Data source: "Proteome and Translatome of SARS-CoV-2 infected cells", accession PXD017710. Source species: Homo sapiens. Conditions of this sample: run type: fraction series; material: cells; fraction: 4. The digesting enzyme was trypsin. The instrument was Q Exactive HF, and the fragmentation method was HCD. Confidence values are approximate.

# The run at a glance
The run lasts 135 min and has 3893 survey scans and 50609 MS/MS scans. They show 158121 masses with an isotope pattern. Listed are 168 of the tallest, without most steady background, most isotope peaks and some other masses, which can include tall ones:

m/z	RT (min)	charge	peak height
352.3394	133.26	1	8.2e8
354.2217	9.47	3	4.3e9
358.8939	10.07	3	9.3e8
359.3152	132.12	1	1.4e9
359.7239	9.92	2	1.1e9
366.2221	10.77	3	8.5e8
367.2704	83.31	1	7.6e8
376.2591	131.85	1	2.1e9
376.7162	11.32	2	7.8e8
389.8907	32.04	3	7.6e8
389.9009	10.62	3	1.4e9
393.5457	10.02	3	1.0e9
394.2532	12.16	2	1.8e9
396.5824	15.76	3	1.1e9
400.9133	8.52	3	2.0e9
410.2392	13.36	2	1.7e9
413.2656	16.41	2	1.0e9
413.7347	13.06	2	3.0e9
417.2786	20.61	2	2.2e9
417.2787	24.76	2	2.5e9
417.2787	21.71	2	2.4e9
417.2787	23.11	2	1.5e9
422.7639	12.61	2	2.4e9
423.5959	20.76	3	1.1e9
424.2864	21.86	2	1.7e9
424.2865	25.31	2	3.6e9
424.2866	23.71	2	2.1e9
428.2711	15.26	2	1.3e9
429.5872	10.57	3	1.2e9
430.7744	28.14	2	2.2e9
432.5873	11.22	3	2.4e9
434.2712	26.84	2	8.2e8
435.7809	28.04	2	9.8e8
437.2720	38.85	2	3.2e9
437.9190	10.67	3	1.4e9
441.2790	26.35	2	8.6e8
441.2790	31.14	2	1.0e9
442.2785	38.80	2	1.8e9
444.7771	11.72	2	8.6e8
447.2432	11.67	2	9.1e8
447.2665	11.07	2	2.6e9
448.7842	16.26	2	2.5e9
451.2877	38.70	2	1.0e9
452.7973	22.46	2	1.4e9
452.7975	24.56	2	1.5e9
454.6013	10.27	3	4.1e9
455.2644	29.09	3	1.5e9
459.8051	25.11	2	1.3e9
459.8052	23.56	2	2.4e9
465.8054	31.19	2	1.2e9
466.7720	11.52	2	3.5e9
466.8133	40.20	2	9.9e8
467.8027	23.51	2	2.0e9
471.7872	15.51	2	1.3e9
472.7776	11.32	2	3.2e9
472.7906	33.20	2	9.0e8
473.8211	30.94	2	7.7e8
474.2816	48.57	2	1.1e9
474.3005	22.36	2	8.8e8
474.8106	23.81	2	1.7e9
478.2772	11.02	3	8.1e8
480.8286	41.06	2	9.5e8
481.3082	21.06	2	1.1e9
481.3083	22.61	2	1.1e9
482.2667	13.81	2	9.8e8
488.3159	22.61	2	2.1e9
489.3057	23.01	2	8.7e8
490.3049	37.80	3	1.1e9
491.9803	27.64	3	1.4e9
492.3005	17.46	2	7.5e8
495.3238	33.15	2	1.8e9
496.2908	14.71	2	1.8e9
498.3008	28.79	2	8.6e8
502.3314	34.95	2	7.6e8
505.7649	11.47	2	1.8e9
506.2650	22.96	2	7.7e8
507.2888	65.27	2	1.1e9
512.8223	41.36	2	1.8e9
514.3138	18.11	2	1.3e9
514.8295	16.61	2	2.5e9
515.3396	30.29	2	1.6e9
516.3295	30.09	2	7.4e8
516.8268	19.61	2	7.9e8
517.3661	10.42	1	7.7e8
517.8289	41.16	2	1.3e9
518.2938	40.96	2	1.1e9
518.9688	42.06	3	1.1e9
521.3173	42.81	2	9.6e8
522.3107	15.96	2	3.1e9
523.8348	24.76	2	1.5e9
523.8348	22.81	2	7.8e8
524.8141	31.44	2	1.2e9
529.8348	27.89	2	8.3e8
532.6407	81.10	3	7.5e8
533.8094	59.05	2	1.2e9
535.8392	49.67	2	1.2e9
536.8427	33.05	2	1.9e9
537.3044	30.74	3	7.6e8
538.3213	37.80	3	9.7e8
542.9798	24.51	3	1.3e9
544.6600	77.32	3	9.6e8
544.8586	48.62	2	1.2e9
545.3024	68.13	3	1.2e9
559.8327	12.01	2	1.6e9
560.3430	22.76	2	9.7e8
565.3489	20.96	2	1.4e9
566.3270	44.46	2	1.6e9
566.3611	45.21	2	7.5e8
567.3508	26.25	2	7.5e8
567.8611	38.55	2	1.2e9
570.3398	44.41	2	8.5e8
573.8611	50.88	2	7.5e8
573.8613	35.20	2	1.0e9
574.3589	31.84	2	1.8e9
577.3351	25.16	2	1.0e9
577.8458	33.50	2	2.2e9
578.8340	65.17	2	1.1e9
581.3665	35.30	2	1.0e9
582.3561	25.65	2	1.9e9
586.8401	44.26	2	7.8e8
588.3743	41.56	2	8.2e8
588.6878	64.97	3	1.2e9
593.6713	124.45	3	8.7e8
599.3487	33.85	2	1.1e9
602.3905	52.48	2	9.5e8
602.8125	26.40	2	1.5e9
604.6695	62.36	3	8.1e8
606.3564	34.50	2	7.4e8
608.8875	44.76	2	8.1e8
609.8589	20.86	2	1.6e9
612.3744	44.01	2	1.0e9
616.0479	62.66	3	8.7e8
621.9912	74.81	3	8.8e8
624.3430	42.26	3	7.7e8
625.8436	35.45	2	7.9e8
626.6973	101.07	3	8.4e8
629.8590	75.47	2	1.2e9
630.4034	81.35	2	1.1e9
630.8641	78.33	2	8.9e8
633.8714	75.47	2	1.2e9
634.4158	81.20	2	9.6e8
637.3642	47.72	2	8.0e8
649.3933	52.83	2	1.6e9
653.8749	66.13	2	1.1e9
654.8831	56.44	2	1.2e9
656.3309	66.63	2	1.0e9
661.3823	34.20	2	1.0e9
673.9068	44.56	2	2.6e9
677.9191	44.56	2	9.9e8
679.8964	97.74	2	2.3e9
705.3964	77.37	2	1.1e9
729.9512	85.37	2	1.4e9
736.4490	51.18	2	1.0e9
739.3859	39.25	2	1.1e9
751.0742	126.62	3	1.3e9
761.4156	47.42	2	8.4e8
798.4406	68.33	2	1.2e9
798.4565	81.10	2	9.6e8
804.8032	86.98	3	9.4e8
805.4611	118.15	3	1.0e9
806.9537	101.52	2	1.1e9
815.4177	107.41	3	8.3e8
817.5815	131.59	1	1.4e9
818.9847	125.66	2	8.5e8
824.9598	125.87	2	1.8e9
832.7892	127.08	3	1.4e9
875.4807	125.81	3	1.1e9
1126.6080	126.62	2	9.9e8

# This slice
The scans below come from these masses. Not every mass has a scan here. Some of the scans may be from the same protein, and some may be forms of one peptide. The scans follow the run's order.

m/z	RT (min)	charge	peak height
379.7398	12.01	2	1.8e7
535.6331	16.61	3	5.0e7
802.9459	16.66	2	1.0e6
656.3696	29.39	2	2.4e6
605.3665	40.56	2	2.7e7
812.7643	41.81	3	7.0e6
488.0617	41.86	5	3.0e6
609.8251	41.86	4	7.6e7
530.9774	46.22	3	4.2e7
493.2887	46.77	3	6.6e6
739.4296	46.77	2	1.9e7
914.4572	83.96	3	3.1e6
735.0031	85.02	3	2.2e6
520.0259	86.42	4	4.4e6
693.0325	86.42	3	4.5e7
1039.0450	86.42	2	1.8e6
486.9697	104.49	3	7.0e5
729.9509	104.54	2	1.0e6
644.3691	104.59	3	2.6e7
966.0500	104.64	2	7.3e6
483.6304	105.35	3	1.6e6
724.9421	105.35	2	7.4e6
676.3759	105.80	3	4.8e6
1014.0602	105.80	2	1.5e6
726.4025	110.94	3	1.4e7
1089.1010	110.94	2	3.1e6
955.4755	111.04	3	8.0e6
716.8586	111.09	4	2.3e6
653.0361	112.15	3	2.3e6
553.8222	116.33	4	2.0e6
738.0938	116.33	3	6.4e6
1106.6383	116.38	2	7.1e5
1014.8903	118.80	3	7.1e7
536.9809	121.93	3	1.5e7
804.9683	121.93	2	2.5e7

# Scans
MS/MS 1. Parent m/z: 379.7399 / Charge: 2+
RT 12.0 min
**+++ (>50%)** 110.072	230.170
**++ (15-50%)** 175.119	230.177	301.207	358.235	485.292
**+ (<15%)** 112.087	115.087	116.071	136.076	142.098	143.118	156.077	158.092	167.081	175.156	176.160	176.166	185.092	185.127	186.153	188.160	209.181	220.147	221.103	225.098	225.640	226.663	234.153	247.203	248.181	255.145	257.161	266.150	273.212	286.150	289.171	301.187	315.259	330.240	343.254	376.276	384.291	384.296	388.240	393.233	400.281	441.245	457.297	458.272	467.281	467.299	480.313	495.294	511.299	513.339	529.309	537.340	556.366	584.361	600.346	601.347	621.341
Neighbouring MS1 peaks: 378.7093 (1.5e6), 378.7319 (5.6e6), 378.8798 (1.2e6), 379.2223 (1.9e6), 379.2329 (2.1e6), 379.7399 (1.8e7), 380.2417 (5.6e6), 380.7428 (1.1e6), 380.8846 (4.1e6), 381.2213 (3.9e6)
Possible identities: no peptide assigned

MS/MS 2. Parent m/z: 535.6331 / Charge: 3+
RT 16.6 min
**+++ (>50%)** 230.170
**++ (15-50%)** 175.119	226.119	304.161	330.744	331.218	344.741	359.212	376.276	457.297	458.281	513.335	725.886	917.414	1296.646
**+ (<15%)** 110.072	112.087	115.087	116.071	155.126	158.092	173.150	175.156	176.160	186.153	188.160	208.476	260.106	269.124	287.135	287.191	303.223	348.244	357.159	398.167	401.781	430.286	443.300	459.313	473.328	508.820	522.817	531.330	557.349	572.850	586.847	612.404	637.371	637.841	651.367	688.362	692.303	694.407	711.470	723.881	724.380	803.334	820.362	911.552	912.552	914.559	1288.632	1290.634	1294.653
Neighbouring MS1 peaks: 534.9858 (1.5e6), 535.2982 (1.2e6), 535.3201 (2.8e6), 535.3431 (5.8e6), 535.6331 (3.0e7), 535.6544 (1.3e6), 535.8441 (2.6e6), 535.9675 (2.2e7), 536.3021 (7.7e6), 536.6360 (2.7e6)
Possible identities:
  [+229.1629]-TK[+229.1629]PQMQEER, 99%
Protein: U5 small nuclear ribonucleoprotein 200 kDa helicase (SNRNP200, O75643)
Peak assignments:
112.09 imm R-NH3
158.09 y1-NH3
175.12 y1
230.17 cleaved tag
287.14 y2-NH3
303.22 a1
304.16 y2
331.22 b1
344.74 b2++
357.16 internal-PQM
457.30 b4++
522.82 b5++
586.85 b6++
637.84 y8++
651.37 b7++
692.30 y5
803.33 y6-NH3
820.36 y6
917.41 y7

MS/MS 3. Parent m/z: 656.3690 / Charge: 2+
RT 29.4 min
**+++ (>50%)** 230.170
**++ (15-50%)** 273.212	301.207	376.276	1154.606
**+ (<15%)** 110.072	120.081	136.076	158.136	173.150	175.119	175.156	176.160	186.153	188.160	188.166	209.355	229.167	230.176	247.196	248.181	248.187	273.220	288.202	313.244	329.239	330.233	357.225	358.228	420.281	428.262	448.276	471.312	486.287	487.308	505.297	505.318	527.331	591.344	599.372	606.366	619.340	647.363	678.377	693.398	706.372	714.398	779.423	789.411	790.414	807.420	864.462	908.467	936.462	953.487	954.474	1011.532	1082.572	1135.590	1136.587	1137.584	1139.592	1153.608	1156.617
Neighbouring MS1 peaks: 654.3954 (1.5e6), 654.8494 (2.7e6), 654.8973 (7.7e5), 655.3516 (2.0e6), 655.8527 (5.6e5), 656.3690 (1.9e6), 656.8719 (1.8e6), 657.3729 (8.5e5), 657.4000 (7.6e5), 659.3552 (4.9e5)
Possible identities:
  [+229.1629]-AFGNSTEK[+229.1629], 99%
Protein: Ubiquitin carboxyl-terminal hydrolase 16 (USP16, Q9Y5T5)
Peak assignments:
120.08 imm F
230.17 cleaved tag
273.21 a1
301.21 b1
376.28 y1
420.28 a2
448.28 b2
487.31 y2-H2O
505.30 b3
505.32 y2
591.34 a4
606.37 y3
619.34 b4
647.36 parent-H2O++
678.38 a5
693.40 y4
706.37 b5
779.42 a6
789.41 b6-H2O
790.41 y5-NH3
807.42 b6
864.46 y6
908.47 a7
936.46 b7
1011.53 y7

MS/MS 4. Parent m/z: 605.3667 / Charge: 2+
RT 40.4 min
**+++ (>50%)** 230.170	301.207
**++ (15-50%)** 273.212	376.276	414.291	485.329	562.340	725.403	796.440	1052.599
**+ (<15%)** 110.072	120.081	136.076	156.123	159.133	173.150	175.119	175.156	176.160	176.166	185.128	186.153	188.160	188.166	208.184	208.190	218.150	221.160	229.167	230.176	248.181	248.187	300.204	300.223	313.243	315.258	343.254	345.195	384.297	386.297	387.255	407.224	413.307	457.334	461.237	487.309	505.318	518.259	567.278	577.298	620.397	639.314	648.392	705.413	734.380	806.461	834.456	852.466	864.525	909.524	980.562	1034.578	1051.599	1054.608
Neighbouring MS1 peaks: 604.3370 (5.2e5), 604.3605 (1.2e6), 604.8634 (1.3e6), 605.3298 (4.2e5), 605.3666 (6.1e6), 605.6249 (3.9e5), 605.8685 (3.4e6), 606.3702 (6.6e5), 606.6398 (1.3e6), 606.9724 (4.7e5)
Possible identities:
  [+229.1629]-ALAYGEK[+229.1629], 99%
Protein: Sialate O-acetylesterase (SIAE, Q9HAT2)
Peak assignments:
136.08 imm Y
185.13 internal-LA
230.17 cleaved tag
273.21 a1
301.21 b1
376.28 y1
386.30 a2
414.29 b2
457.33 a3
485.33 b3
487.31 y2-H2O
505.32 y2
562.34 y3
620.40 a4
648.39 b4
705.41 b5
725.40 y4
796.44 y5
806.46 a6
834.46 b6
909.52 y6

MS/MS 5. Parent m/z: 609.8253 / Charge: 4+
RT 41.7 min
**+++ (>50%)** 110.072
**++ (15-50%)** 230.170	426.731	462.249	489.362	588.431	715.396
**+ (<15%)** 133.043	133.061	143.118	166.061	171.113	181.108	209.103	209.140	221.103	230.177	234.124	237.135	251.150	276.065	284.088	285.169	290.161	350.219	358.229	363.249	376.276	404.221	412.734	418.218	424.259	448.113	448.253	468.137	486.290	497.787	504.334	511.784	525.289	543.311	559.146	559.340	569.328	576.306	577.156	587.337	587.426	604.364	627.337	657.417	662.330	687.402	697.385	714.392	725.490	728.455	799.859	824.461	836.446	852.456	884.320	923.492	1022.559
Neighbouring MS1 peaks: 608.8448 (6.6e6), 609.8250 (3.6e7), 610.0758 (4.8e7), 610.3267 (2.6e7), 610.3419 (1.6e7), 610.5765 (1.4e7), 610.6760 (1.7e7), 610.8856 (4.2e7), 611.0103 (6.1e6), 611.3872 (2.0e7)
Possible identities:
  [+229.1629]-QQTQHAVEGDC[+57.0215]DIHVLK[+229.1629], 99%
Protein: Alpha-2-HS-glycoprotein (AHSG, P12763, Bos taurus), a common contaminant
Peak assignments:
110.07 imm H
133.04 imm C(cam)
143.12 internal-AV-CO
171.11 internal-AV
181.11 internal-HA-CO
209.10 internal-HA
209.14 internal-HV-CO
230.17 cleaved tag
237.14 internal-HV
251.15 internal-IH
276.07 internal-DC[+57.0215]
350.22 internal-IHV
358.23 b1
363.25 y4++
376.28 y1
418.22 b5-NH3++
426.73 b5++
448.11 internal-GDC[+57.0215]D
462.25 b6++
486.29 b2
489.36 y2
511.78 b7++
559.34 a3
569.33 b3-H2O
576.31 b8++
587.34 b3
588.43 y3
662.33 b10++
687.40 a4
697.39 b4-H2O
715.40 b4
725.49 y4
799.86 b12++
824.46 a5
852.46 b5
923.49 b6
1022.56 b7

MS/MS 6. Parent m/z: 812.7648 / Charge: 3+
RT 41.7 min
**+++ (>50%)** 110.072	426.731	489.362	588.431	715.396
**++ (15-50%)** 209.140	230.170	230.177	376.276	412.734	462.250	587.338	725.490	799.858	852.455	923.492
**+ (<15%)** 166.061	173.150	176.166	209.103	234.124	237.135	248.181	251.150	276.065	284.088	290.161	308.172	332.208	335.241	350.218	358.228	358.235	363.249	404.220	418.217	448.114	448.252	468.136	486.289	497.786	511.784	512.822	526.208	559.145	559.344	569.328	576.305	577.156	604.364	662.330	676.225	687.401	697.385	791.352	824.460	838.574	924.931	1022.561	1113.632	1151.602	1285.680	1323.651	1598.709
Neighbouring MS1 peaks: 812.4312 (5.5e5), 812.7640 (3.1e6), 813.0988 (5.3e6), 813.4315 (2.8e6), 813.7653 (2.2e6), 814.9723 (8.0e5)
Same neutral mass as scan 5, at another charge and at about the same time. The peaks in common include scan 5's b8++, b10++, b12++, y1, y2, y3, y4 and y4++.
Possible identities:
  [+229.1629]-QQTQHAVEGDC[+57.0215]DIHVLK[+229.1629], 99%
Protein: Alpha-2-HS-glycoprotein (AHSG, P12763, Bos taurus), a common contaminant
Peak assignments:
110.07 imm H
209.10 internal-HA
209.14 internal-HV-CO
230.17 cleaved tag
237.14 internal-HV
251.15 internal-IH
276.07 internal-DC[+57.0215]
308.17 internal-HAV
350.22 internal-IHV
358.23 b1
363.25 y4++
376.28 y1
418.22 b5-NH3++
426.73 b5++
448.11 internal-GDC[+57.0215]D
462.25 b6++
486.29 b2
489.36 y2
511.78 b7++
526.21 internal-C[+57.0215]DIH
559.34 a3
569.33 b3-H2O
576.31 b8++
587.34 b3
588.43 y3
662.33 b10++
687.40 a4
697.39 b4-H2O
715.40 b4
725.49 y4
791.35 b12-NH3++
799.86 b12++
824.46 a5
838.57 y5
852.46 b5
923.49 b6
924.93 b14++
1022.56 b7
1113.63 y7
1151.60 b8
1285.68 y9
1323.65 b10
1598.71 b12

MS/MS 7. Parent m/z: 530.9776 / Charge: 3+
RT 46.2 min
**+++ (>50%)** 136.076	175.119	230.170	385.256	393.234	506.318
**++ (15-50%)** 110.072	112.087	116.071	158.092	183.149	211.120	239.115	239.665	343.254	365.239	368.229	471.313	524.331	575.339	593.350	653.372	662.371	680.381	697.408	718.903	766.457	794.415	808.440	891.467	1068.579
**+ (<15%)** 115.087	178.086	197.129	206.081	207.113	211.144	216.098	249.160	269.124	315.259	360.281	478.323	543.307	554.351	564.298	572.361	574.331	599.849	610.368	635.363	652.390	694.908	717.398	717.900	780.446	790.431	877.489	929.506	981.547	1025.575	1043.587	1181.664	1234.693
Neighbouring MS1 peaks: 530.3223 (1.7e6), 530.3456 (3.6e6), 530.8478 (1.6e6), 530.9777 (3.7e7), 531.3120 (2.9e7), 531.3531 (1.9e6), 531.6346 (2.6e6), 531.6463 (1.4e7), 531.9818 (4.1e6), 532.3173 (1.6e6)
Possible identities:
  [+229.1629]-YISSQIERPIR, 99%
Protein: U5 small nuclear ribonucleoprotein 200 kDa helicase (SNRNP200, O75643)
Peak assignments:
112.09 imm R-NH3
136.08 imm Y
158.09 y1-NH3
175.12 y1
183.15 internal-PI-CO
211.14 internal-PI
216.10 internal-SQ
230.17 cleaved tag
365.24 a1
368.23 y3-NH3
385.26 y3
393.23 b1
478.32 a2
506.32 b2
524.33 y4-NH3
543.31 y9++
575.34 b3-H2O
593.35 b3
599.85 y10++
652.39 y5-H2O
653.37 y5-NH3
662.37 b4-H2O
680.38 b4
766.46 y6-NH3
780.45 a5
790.43 b5-H2O
808.44 b5
981.55 y8-NH3
1068.58 y9-NH3
1181.66 y10-NH3
Apparently also in the isolation window: [+229.1629]-IQTQPGYANTLR (3+, m/z 530.97): b2 471.31, b3 572.36, y5 574.33, y7 794.42, y8 891.47

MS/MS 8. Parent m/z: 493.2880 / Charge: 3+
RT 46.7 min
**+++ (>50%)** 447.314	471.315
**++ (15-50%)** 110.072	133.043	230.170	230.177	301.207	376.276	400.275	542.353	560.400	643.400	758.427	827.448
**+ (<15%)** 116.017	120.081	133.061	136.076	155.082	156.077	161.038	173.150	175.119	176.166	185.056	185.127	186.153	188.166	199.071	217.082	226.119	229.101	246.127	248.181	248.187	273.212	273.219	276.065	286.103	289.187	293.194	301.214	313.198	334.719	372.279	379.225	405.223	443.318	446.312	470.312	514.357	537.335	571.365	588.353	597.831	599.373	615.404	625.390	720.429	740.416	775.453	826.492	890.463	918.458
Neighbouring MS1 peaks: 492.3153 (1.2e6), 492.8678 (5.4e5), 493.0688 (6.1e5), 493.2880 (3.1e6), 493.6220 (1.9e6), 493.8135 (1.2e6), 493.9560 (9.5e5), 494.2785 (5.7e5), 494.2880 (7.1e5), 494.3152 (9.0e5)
Possible identities:
  [+229.1629]-AVAATDC[+57.0215]IAK[+229.1629], 99%
Protein: Alpha-2-HS-glycoprotein (AHSG, P12763, Bos taurus), a common contaminant
Peak assignments:
133.04 imm C(cam)
185.13 internal-IA
199.07 internal-TD-H2O
217.08 internal-TD
230.17 cleaved tag
273.21 a1
276.07 internal-DC[+57.0215]
301.21 b1
372.28 a2
376.28 y1
400.28 b2
443.32 a3
447.31 y2
471.32 b3
514.36 a4
542.35 b4
560.40 y3
615.40 a5
625.39 b5-H2O
643.40 b5
720.43 y4
740.42 b6-H2O
758.43 b6
890.46 a7
918.46 b7

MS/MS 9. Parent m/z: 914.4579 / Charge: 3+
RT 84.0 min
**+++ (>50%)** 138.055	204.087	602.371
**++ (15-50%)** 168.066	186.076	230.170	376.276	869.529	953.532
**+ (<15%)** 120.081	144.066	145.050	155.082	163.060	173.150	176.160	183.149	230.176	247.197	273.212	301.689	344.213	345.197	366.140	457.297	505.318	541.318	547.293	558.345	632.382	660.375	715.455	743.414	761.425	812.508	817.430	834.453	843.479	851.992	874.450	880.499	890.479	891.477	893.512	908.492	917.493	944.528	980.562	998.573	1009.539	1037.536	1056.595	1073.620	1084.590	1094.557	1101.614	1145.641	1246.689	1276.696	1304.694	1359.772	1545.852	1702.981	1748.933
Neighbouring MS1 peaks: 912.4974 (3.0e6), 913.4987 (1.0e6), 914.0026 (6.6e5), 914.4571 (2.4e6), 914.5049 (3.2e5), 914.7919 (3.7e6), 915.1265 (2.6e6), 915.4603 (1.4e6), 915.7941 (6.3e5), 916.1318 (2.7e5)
Possible identities:
  [+229.1629]-NLTFEGPLPEK[+229.1629] plus an N-glycan near 1038 Da; its composition is open, 90%
Protein: Sialate O-acetylesterase (SIAE, Q9HAT2)
Peak assignments:
120.08 imm F
138.06 oxonium HexNAc fragment
144.07 oxonium HexNAc fragment
155.08 internal-GP
168.07 oxonium HexNAc-2H2O
186.08 oxonium HexNAc-H2O
204.09 oxonium HexNAc
230.17 cleaved tag
301.69 y3++
344.21 b1
366.14 oxonium HexHexNAc
376.28 y1
457.30 b2
505.32 y2
541.32 b3-NH3
558.35 b3
602.37 y3
715.46 y4
812.51 y5
817.43 b5-NH3
834.45 b5
851.99 Y0++
869.53 y6
874.45 b6-NH3
891.48 b6
953.53 Y1++
980.56 y7-H2O
998.57 y7
1073.62 a8
1084.59 b8-NH3
1101.61 b8
1145.64 y8
1246.69 y9
1359.77 y10
1702.98 Y0

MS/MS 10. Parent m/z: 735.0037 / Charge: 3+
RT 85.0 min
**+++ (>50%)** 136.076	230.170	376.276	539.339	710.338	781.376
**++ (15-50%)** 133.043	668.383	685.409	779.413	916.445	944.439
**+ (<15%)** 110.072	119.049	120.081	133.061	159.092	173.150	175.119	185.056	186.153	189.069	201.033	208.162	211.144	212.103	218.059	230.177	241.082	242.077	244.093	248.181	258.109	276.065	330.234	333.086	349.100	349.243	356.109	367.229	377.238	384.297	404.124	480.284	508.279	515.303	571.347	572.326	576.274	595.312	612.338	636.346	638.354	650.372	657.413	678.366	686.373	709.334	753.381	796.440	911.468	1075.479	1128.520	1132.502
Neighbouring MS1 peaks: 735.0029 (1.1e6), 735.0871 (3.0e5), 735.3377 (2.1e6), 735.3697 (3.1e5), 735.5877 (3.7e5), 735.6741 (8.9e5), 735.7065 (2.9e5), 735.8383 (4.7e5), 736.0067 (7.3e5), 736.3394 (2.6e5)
Possible identities:
  [+229.1629]-FMSDAYMGC[+57.0215]DQEYK[+229.1629], 99%
Protein: U5 small nuclear ribonucleoprotein 200 kDa helicase (SNRNP200, O75643)
Peak assignments:
120.08 imm F
133.04 imm C(cam)
136.08 imm Y
189.07 internal-MG
218.06 internal-GC[+57.0215]
230.17 cleaved tag
244.09 internal-DQ
258.11 internal-QE
276.07 internal-C[+57.0215]D
333.09 internal-GC[+57.0215]D
349.10 internal-MGC[+57.0215]
349.24 a1
376.28 y1
377.24 b1
404.12 internal-C[+57.0215]DQ
480.28 a2
508.28 b2
539.34 y2
595.31 b3
650.37 y3-H2O
668.38 y3
710.34 b4
753.38 a5
779.41 y4-NH3
781.38 b5
796.44 y4
911.47 y5
916.45 a6
944.44 b6
1075.48 b7
1128.52 y7
1132.50 b8

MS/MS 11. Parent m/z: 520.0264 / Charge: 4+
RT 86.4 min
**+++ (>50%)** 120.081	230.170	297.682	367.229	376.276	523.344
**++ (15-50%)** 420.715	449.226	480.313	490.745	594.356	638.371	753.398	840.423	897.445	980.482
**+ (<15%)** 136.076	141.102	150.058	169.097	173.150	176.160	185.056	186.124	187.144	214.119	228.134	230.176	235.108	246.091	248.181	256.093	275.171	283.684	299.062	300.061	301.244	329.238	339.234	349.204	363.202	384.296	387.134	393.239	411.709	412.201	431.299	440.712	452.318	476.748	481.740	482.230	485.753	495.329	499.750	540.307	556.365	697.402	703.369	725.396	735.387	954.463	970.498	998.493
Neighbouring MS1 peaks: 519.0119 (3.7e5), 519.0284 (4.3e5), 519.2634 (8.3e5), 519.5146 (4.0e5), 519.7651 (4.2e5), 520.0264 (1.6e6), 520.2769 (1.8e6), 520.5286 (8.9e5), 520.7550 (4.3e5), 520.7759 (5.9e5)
Possible identities:
  [+229.1629]-HINMDGTINVDDFK[+229.1629], 99%
Protein: U5 small nuclear ribonucleoprotein 200 kDa helicase (SNRNP200, O75643)
Peak assignments:
120.08 imm F
186.12 internal-NV-CO
214.12 internal-NV
228.13 internal-IN
230.17 cleaved tag
246.09 internal-NM
297.68 b3++
339.23 a1
363.20 b4++
367.23 b1
376.28 y1
411.71 b5-H2O++
412.20 b5-NH3++
420.72 b5++
440.71 b6-NH3++
449.23 b6++
452.32 a2
480.31 b2
490.75 b7-H2O++
499.75 b7++
523.34 y2
594.36 b3
638.37 y3
697.40 a4
725.40 b4
735.39 y4-H2O
753.40 y4
840.42 b5
897.45 b6
970.50 a7
980.48 b7-H2O
998.49 b7

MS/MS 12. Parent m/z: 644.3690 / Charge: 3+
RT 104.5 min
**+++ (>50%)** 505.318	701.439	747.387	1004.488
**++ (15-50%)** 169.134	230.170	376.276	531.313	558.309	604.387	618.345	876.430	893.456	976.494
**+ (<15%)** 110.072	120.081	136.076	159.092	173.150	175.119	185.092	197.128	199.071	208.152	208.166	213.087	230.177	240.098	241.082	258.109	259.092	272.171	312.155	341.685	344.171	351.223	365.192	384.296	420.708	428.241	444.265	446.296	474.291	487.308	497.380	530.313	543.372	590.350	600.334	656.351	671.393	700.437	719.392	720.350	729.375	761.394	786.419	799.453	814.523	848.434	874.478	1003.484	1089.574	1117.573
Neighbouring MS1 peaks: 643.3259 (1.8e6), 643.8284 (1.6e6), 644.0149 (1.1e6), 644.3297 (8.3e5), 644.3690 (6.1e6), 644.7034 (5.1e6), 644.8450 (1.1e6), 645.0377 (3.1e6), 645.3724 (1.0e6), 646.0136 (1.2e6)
Possible identities:
  [+229.1629]-PFGSEEQLLPVEK[+229.1629], 99%
Protein: U5 small nuclear ribonucleoprotein 200 kDa helicase (SNRNP200, O75643)
Peak assignments:
120.08 imm F
169.13 internal-PV-CO
197.13 internal-PV
230.17 cleaved tag
240.10 internal-EQ-H2O
241.08 internal-EE-H2O
258.11 internal-EQ
259.09 internal-EE
351.22 y4++
376.28 y1
446.30 a2
474.29 b2
487.31 y2-H2O
505.32 y2
531.31 b3
590.35 a4
600.33 b4-H2O
604.39 y3
618.35 b4
701.44 y4
719.39 a5
729.38 b5-H2O
747.39 b5
814.52 y5
848.43 a6
876.43 b6
976.49 a7
1004.49 b7
1089.57 a8
1117.57 b8

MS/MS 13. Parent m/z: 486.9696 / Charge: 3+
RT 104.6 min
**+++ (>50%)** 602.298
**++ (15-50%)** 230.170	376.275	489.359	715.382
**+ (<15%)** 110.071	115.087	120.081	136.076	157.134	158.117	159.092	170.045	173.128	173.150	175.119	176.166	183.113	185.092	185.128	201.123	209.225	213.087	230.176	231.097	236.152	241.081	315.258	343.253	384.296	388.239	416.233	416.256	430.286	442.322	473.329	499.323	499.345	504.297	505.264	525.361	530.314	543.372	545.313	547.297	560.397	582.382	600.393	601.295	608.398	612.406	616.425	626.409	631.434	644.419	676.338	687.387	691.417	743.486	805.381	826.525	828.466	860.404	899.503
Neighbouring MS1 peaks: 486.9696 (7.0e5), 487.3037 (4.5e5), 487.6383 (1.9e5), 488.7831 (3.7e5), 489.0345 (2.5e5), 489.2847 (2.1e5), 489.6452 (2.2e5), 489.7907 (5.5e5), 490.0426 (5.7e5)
Possible identities:
  [+229.1629]-GEADILAALK[+229.1629], 99%
Protein: Tripartite motif-containing protein 26 (TRIM26, Q12899)
Peak assignments:
157.13 internal-LA-CO
185.13 internal-LA
230.17 cleaved tag
376.28 y1
388.24 a2
416.23 b2
489.36 y2
543.37 y3-NH3
560.40 y3
602.30 b4
631.43 y4
687.39 a5
715.38 b5
828.47 b6
899.50 b7

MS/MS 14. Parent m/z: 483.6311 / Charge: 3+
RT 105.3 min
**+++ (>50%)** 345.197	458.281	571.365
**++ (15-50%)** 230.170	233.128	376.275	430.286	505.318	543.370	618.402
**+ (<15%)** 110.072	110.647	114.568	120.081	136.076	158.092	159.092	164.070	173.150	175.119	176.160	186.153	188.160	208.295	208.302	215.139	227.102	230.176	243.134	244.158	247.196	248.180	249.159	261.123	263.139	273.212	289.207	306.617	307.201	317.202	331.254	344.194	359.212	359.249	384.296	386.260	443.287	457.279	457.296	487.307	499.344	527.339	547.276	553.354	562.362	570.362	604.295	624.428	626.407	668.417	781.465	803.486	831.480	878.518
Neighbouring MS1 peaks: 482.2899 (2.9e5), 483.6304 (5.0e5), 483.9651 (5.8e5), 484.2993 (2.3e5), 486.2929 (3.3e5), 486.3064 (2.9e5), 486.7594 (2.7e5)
Possible identities:
  [+229.1629]-DLIPYLEK[+229.1629], 99%
Protein: U5 small nuclear ribonucleoprotein 200 kDa helicase (SNRNP200, O75643)
Peak assignments:
136.08 imm Y
215.14 internal-LE-CO
230.17 cleaved tag
233.13 internal-PY-CO
243.13 internal-LE
244.16 y2-H2O++
261.12 internal-PY
317.20 a1
345.20 b1
359.25 y1-NH3
376.28 y1
430.29 a2
458.28 b2
487.31 y2-H2O
505.32 y2
543.37 a3
553.35 b3-H2O
571.37 b3
618.40 y3
668.42 b4
781.47 y4
803.49 a5
831.48 b5
878.52 y5

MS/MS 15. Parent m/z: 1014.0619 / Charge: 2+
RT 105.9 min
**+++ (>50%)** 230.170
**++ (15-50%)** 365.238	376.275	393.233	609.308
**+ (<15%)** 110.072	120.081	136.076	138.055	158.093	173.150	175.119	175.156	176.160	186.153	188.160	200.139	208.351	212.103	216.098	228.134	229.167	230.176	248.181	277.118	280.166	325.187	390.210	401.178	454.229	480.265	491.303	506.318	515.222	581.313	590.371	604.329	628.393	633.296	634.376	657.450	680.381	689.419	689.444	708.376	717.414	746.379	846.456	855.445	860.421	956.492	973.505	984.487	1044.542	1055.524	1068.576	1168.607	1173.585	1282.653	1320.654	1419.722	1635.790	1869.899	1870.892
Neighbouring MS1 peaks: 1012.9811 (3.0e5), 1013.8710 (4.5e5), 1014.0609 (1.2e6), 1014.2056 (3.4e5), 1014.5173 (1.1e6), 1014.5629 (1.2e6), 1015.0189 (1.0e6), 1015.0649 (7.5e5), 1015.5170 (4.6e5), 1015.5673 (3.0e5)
Possible identities:
  [+229.1629]-YPNIELSYEVVDK[+229.1629], 99%
Protein: U5 small nuclear ribonucleoprotein 200 kDa helicase (SNRNP200, O75643)
Peak assignments:
136.08 imm Y
230.17 cleaved tag
325.19 internal-PNI
365.24 a1
376.28 y1
393.23 b1
454.23 internal-PNIE
491.30 y2
590.37 y3
604.33 b3
689.42 a4
689.44 y4
717.41 b4
846.46 b5
1068.58 y7
Apparently also in the isolation window: [+229.1629]-YSEVFEAINITNNER (2+, m/z 1014.52): y1 175.12, b2 480.27, b3 609.31, y5 633.30, b4 708.38, y6 746.38, b5 855.45, y7 860.42, y8 973.51, b6 984.49, y9 1044.54, b7 1055.52, b8 1168.61, y10 1173.59, b9 1282.65, y11 1320.65, y12 1419.72, y14 1635.79

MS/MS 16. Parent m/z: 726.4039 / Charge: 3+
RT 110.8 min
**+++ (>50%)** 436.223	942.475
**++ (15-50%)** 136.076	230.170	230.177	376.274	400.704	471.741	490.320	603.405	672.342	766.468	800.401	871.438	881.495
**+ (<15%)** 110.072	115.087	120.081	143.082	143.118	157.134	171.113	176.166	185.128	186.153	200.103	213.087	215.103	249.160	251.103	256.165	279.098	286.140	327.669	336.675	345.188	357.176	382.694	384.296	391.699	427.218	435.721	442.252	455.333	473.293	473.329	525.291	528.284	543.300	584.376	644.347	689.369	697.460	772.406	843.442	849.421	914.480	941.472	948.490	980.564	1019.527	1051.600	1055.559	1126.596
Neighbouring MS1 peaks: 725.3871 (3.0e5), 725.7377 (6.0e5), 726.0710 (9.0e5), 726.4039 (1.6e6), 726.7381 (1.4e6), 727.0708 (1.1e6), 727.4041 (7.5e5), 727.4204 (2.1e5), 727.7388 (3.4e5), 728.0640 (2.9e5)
Possible identities:
  [+229.1629]-PDTEQAALAAVDYINK[+229.1629], 99%
Protein: Alpha-2-HS-glycoprotein (AHSG, P12763, Bos taurus), a common contaminant
Peak assignments:
115.09 internal-AA-CO
136.08 imm Y
143.08 internal-AA
143.12 internal-AV-CO
157.13 internal-AL-CO
171.11 internal-AV
185.13 internal-AL
200.10 internal-QA
215.10 internal-VD
230.17 cleaved tag
251.10 internal-DY-CO
256.17 internal-AAL
279.10 internal-DY
286.14 internal-AVD
357.18 internal-AAVD
376.27 y1
442.25 b2
473.29 y2-NH3
490.32 y2
525.29 b3-H2O
543.30 b3
603.41 y3
644.35 a4
672.34 b4
766.47 y4
772.41 a5
800.40 b5
843.44 a6
871.44 b6
881.50 y5
914.48 a7
942.48 b7
980.56 y6
1051.60 y7
1055.56 b8
1126.60 b9

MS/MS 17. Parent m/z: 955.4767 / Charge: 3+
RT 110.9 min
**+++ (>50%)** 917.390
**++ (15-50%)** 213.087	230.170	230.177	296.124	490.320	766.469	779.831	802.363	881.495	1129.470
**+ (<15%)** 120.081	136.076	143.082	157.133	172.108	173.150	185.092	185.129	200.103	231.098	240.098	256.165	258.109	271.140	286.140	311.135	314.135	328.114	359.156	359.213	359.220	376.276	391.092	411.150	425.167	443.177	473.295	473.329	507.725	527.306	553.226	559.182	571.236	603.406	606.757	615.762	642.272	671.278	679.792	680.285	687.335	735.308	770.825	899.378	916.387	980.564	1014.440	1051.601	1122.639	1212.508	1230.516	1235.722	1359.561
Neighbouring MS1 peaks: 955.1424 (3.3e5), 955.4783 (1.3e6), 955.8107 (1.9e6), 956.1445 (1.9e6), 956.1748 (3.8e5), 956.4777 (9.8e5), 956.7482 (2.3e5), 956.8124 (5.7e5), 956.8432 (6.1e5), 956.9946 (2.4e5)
Relative to scan 16, the neutral mass is about 687.22 Da heavier. The peaks in common include that scan's y1, y2, y3, y4, y5, y6 and y7. Moved by the same mass: that scan's b2 to 1129.47 (b8 here), b3 to 1230.52 (b9 here), b4 to 1359.56 (b10 here).
Possible identities:
  [+229.1629]-EPAC[+57.0215]DDPDTEQAALAAVDYINK[+229.1629], 99%
Protein: Alpha-2-HS-glycoprotein (AHSG, P12763, Bos taurus), a common contaminant
Peak assignments:
136.08 imm Y
143.08 internal-AA
157.13 internal-AL-CO
172.11 internal-QA-CO
185.09 internal-DP-CO
185.13 internal-AL
200.10 internal-QA
213.09 internal-DP
230.17 cleaved tag
231.10 internal-TE
240.10 internal-EQ-H2O
256.17 internal-AAL
258.11 internal-EQ
271.14 internal-QAA
286.14 internal-AVD
296.12 internal-PDT-H2O
314.14 internal-PDT
328.11 internal-DDP
359.16 internal-TEQ
359.21 b1
376.28 y1
391.09 internal-C[+57.0215]DD
443.18 internal-PDTE
473.30 y2-NH3
490.32 y2
527.31 b3
559.18 internal-PAC[+57.0215]DD
571.24 internal-PDTEQ
603.41 y3
642.27 internal-PDTEQA
687.34 b4
766.47 y4
802.36 b5
881.50 y5
899.38 b6-H2O
917.39 b6
980.56 y6
1014.44 b7
1051.60 y7
1122.64 y8
1129.47 b8
1212.51 b9-H2O
1230.52 b9
1235.72 y9
1359.56 b10

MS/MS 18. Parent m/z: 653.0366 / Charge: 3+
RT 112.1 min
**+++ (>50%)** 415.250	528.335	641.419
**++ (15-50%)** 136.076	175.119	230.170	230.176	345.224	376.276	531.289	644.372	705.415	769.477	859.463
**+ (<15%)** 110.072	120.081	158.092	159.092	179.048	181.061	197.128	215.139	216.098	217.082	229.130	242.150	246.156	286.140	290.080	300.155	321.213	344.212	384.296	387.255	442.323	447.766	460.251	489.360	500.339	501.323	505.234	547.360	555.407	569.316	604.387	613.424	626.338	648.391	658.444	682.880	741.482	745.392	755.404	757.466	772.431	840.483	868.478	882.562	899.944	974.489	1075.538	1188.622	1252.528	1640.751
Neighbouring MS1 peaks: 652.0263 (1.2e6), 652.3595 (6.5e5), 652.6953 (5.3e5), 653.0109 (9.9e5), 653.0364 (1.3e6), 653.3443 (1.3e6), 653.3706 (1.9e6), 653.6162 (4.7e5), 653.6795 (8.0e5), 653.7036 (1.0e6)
Possible identities:
  [+229.1629]-NALLQLTDSQIADVAR, 99%
Protein: U5 small nuclear ribonucleoprotein 200 kDa helicase (SNRNP200, O75643)
Peak assignments:
158.09 y1-NH3
175.12 y1
197.13 internal-LT-H2O
215.14 internal-LT
216.10 internal-SQ
217.08 internal-TD
229.13 y2-NH3
230.17 cleaved tag
242.15 internal-LQ
246.16 y2
286.14 internal-ADV
300.16 internal-IAD
344.21 b1
345.22 y3
387.26 a2
415.25 b2
460.25 y4
500.34 a3
528.34 b3
531.29 y5
613.42 a4
641.42 b4
644.37 y6
741.48 a5
755.40 y7-NH3
769.48 b5
772.43 y7
859.46 y8
882.56 b6
974.49 y9
1075.54 y10
1188.62 y11

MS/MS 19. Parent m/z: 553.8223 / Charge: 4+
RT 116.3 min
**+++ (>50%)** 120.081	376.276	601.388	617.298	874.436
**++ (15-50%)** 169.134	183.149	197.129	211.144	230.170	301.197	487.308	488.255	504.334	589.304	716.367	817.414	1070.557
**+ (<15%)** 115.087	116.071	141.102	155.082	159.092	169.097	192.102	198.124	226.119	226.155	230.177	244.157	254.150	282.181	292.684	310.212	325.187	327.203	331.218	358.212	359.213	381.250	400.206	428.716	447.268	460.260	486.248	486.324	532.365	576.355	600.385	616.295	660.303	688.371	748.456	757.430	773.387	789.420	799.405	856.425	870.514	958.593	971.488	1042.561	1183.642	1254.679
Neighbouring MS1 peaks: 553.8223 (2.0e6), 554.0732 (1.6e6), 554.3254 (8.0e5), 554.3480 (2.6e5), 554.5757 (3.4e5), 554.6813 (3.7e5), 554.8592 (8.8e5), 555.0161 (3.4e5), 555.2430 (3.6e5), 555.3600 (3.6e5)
Possible identities:
  [+229.1629]-EEEVTGPVIAPLFPQK[+229.1629], 99%
Protein: U5 small nuclear ribonucleoprotein 200 kDa helicase (SNRNP200, O75643)
Peak assignments:
120.08 imm F
141.10 internal-AP-CO
155.08 internal-GP
169.10 internal-AP
169.13 internal-PV-CO
183.15 internal-PL-CO
197.13 internal-PV
198.12 internal-PQ-CO
211.14 internal-PL
226.12 internal-PQ
230.17 cleaved tag
244.16 y2-NH3++
254.15 internal-GPV
282.18 internal-IAP
292.68 y3-NH3++
301.20 y3++
310.21 internal-PVI
331.22 a1
358.21 internal-PLF
359.21 b1
376.28 y1
381.25 internal-PVIA
460.26 a2
486.32 y2-H2O
487.31 y2-NH3
488.26 b2
504.33 y2
589.30 a3
601.39 y3
617.30 b3
688.37 a4
716.37 b4
748.46 y4
789.42 a5
799.41 b5-H2O
817.41 b5
856.43 b6-H2O
874.44 b6
958.59 y6
971.49 b7
1042.56 a8
1070.56 b8
1183.64 b9
1254.68 b10

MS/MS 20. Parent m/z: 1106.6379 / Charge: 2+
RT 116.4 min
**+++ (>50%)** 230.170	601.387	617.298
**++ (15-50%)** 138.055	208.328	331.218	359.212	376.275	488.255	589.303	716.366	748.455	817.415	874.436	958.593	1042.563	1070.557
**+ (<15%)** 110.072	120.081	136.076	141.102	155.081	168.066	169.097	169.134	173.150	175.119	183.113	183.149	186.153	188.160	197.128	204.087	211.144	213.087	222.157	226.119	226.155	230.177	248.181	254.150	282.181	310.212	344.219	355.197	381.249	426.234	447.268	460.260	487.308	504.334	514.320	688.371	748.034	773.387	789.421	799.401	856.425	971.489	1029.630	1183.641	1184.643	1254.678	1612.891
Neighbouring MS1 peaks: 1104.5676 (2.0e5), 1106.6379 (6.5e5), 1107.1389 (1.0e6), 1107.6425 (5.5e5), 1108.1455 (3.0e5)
Same neutral mass as scan 19, at another charge and at about the same time. Shared peaks include that scan's b8, b9, b10, y1, y2, y3, y4 and y6.
Possible identities:
  [+229.1629]-EEEVTGPVIAPLFPQK[+229.1629], 99%
Protein: U5 small nuclear ribonucleoprotein 200 kDa helicase (SNRNP200, O75643)
Peak assignments:
120.08 imm F
141.10 internal-AP-CO
155.08 internal-GP
169.10 internal-AP
169.13 internal-PV-CO
183.15 internal-PL-CO
197.13 internal-PV
211.14 internal-PL
226.12 internal-PQ
230.17 cleaved tag
254.15 internal-GPV
282.18 internal-IAP
310.21 internal-PVI
331.22 a1
355.20 internal-VTGP
359.21 b1
376.28 y1
381.25 internal-PVIA
460.26 a2
487.31 y2-NH3
488.26 b2
504.33 y2
589.30 a3
601.39 y3
617.30 b3
688.37 a4
716.37 b4
748.46 y4
789.42 a5
799.40 b5-H2O
817.42 b5
856.43 b6-H2O
874.44 b6
958.59 y6
971.49 b7
1029.63 y7
1042.56 a8
1070.56 b8
1183.64 b9
1184.64 b9 M+1
1254.68 b10

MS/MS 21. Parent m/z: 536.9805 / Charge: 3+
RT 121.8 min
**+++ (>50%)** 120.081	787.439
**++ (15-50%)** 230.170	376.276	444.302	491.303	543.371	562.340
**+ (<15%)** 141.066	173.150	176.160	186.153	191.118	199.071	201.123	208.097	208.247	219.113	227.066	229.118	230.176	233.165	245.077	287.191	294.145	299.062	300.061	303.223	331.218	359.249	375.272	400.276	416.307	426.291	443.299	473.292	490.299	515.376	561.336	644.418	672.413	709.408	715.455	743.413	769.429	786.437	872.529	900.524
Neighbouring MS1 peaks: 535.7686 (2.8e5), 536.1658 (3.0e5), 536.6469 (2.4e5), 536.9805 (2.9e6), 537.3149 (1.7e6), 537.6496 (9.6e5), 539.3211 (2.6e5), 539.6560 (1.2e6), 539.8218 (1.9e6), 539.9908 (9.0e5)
Possible identities:
  [+229.1629]-TLVEDLFADK[+229.1629], 99%
Protein: U5 small nuclear ribonucleoprotein 200 kDa helicase (SNRNP200, O75643)
Peak assignments:
120.08 imm F
191.12 internal-FA-CO
201.12 internal-VE-CO
219.11 internal-FA
227.07 internal-ED-H2O
229.12 internal-VE
230.17 cleaved tag
245.08 internal-ED
303.22 a1
331.22 b1
359.25 y1-NH3
376.28 y1
416.31 a2
426.29 b2-H2O
444.30 b2
473.29 y2-H2O
491.30 y2
515.38 a3
543.37 b3
562.34 y3
644.42 a4
672.41 b4
709.41 y4
769.43 b5-H2O
787.44 b5
872.53 a6
900.52 b6

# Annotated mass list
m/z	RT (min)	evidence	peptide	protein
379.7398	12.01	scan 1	unlabelled	-
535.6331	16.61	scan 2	[+229.1629]-TK[+229.1629]PQMQEER	SNRNP200
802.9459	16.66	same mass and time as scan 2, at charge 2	[+229.1629]-TK[+229.1629]PQMQEER	SNRNP200
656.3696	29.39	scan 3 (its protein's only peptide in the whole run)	[+229.1629]-AFGNSTEK[+229.1629]	USP16 (rests on one peptide)
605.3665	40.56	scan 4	[+229.1629]-ALAYGEK[+229.1629]	SIAE
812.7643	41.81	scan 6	[+229.1629]-QQTQHAVEGDC[+57.0215]DIHVLK[+229.1629]	AHSG of Bos taurus, a contaminant
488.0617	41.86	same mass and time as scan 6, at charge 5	[+229.1629]-QQTQHAVEGDC[+57.0215]DIHVLK[+229.1629]	AHSG of Bos taurus, a contaminant
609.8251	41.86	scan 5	[+229.1629]-QQTQHAVEGDC[+57.0215]DIHVLK[+229.1629]	AHSG of Bos taurus, a contaminant
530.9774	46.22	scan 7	[+229.1629]-YISSQIERPIR	SNRNP200
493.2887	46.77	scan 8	[+229.1629]-AVAATDC[+57.0215]IAK[+229.1629]	AHSG of Bos taurus, a contaminant
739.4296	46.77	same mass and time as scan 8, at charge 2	[+229.1629]-AVAATDC[+57.0215]IAK[+229.1629]	AHSG of Bos taurus, a contaminant
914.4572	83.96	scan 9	[+229.1629]-NLTFEGPLPEK[+229.1629] with an N-glycan of about 1038 Da, composition not settled	SIAE
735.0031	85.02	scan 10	[+229.1629]-FMSDAYMGC[+57.0215]DQEYK[+229.1629]	SNRNP200
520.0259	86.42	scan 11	[+229.1629]-HINMDGTINVDDFK[+229.1629]	SNRNP200
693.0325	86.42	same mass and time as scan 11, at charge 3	[+229.1629]-HINMDGTINVDDFK[+229.1629]	SNRNP200
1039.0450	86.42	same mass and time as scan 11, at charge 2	[+229.1629]-HINMDGTINVDDFK[+229.1629]	SNRNP200
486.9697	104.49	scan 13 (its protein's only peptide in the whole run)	[+229.1629]-GEADILAALK[+229.1629]	TRIM26 (rests on one peptide)
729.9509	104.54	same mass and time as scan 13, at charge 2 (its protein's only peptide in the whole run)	[+229.1629]-GEADILAALK[+229.1629]	TRIM26 (rests on one peptide)
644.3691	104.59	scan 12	[+229.1629]-PFGSEEQLLPVEK[+229.1629]	SNRNP200
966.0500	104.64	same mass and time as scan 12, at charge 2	[+229.1629]-PFGSEEQLLPVEK[+229.1629]	SNRNP200
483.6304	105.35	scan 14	[+229.1629]-DLIPYLEK[+229.1629]	SNRNP200
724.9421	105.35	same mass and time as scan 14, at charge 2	[+229.1629]-DLIPYLEK[+229.1629]	SNRNP200
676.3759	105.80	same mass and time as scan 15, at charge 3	[+229.1629]-YPNIELSYEVVDK[+229.1629]	SNRNP200
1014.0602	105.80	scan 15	[+229.1629]-YPNIELSYEVVDK[+229.1629]	SNRNP200
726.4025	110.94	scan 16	[+229.1629]-PDTEQAALAAVDYINK[+229.1629]	AHSG of Bos taurus, a contaminant
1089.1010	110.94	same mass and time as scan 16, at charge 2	[+229.1629]-PDTEQAALAAVDYINK[+229.1629]	AHSG of Bos taurus, a contaminant
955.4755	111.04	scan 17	[+229.1629]-EPAC[+57.0215]DDPDTEQAALAAVDYINK[+229.1629]	AHSG of Bos taurus, a contaminant
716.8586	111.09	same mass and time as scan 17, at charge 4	[+229.1629]-EPAC[+57.0215]DDPDTEQAALAAVDYINK[+229.1629]	AHSG of Bos taurus, a contaminant
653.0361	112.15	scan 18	[+229.1629]-NALLQLTDSQIADVAR	SNRNP200
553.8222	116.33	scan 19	[+229.1629]-EEEVTGPVIAPLFPQK[+229.1629]	SNRNP200
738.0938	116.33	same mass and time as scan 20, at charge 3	[+229.1629]-EEEVTGPVIAPLFPQK[+229.1629]	SNRNP200
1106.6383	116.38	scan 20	[+229.1629]-EEEVTGPVIAPLFPQK[+229.1629]	SNRNP200
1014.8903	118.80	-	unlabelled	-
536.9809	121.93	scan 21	[+229.1629]-TLVEDLFADK[+229.1629]	SNRNP200
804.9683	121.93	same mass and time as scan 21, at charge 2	[+229.1629]-TLVEDLFADK[+229.1629]	SNRNP200

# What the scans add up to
- Scans 2, 7, 10, 11, 12, 14, 15, 18, 19, 20 and 21: 10 peptides of U5 small nuclear ribonucleoprotein 200 kDa helicase (SNRNP200, O75643). These scans cover residues 59-67, 454-466, 524-537, 795-804, 1476-1486, 1596-1603, 1994-2009, 2014-2026, 2044-2059 and 2108-2121 of its 2136 residues.
- Scans 4 and 9: 2 peptides of Sialate O-acetylesterase (SIAE, Q9HAT2). These scans cover residues 394-411 of its 523 residues.
- Scans 5, 6, 8, 16 and 17: 4 peptides of Alpha-2-HS-glycoprotein (AHSG, P12763, Bos taurus), a common contaminant. These scans cover residues 29-50, 104-120 and 202-211 of its 359 residues.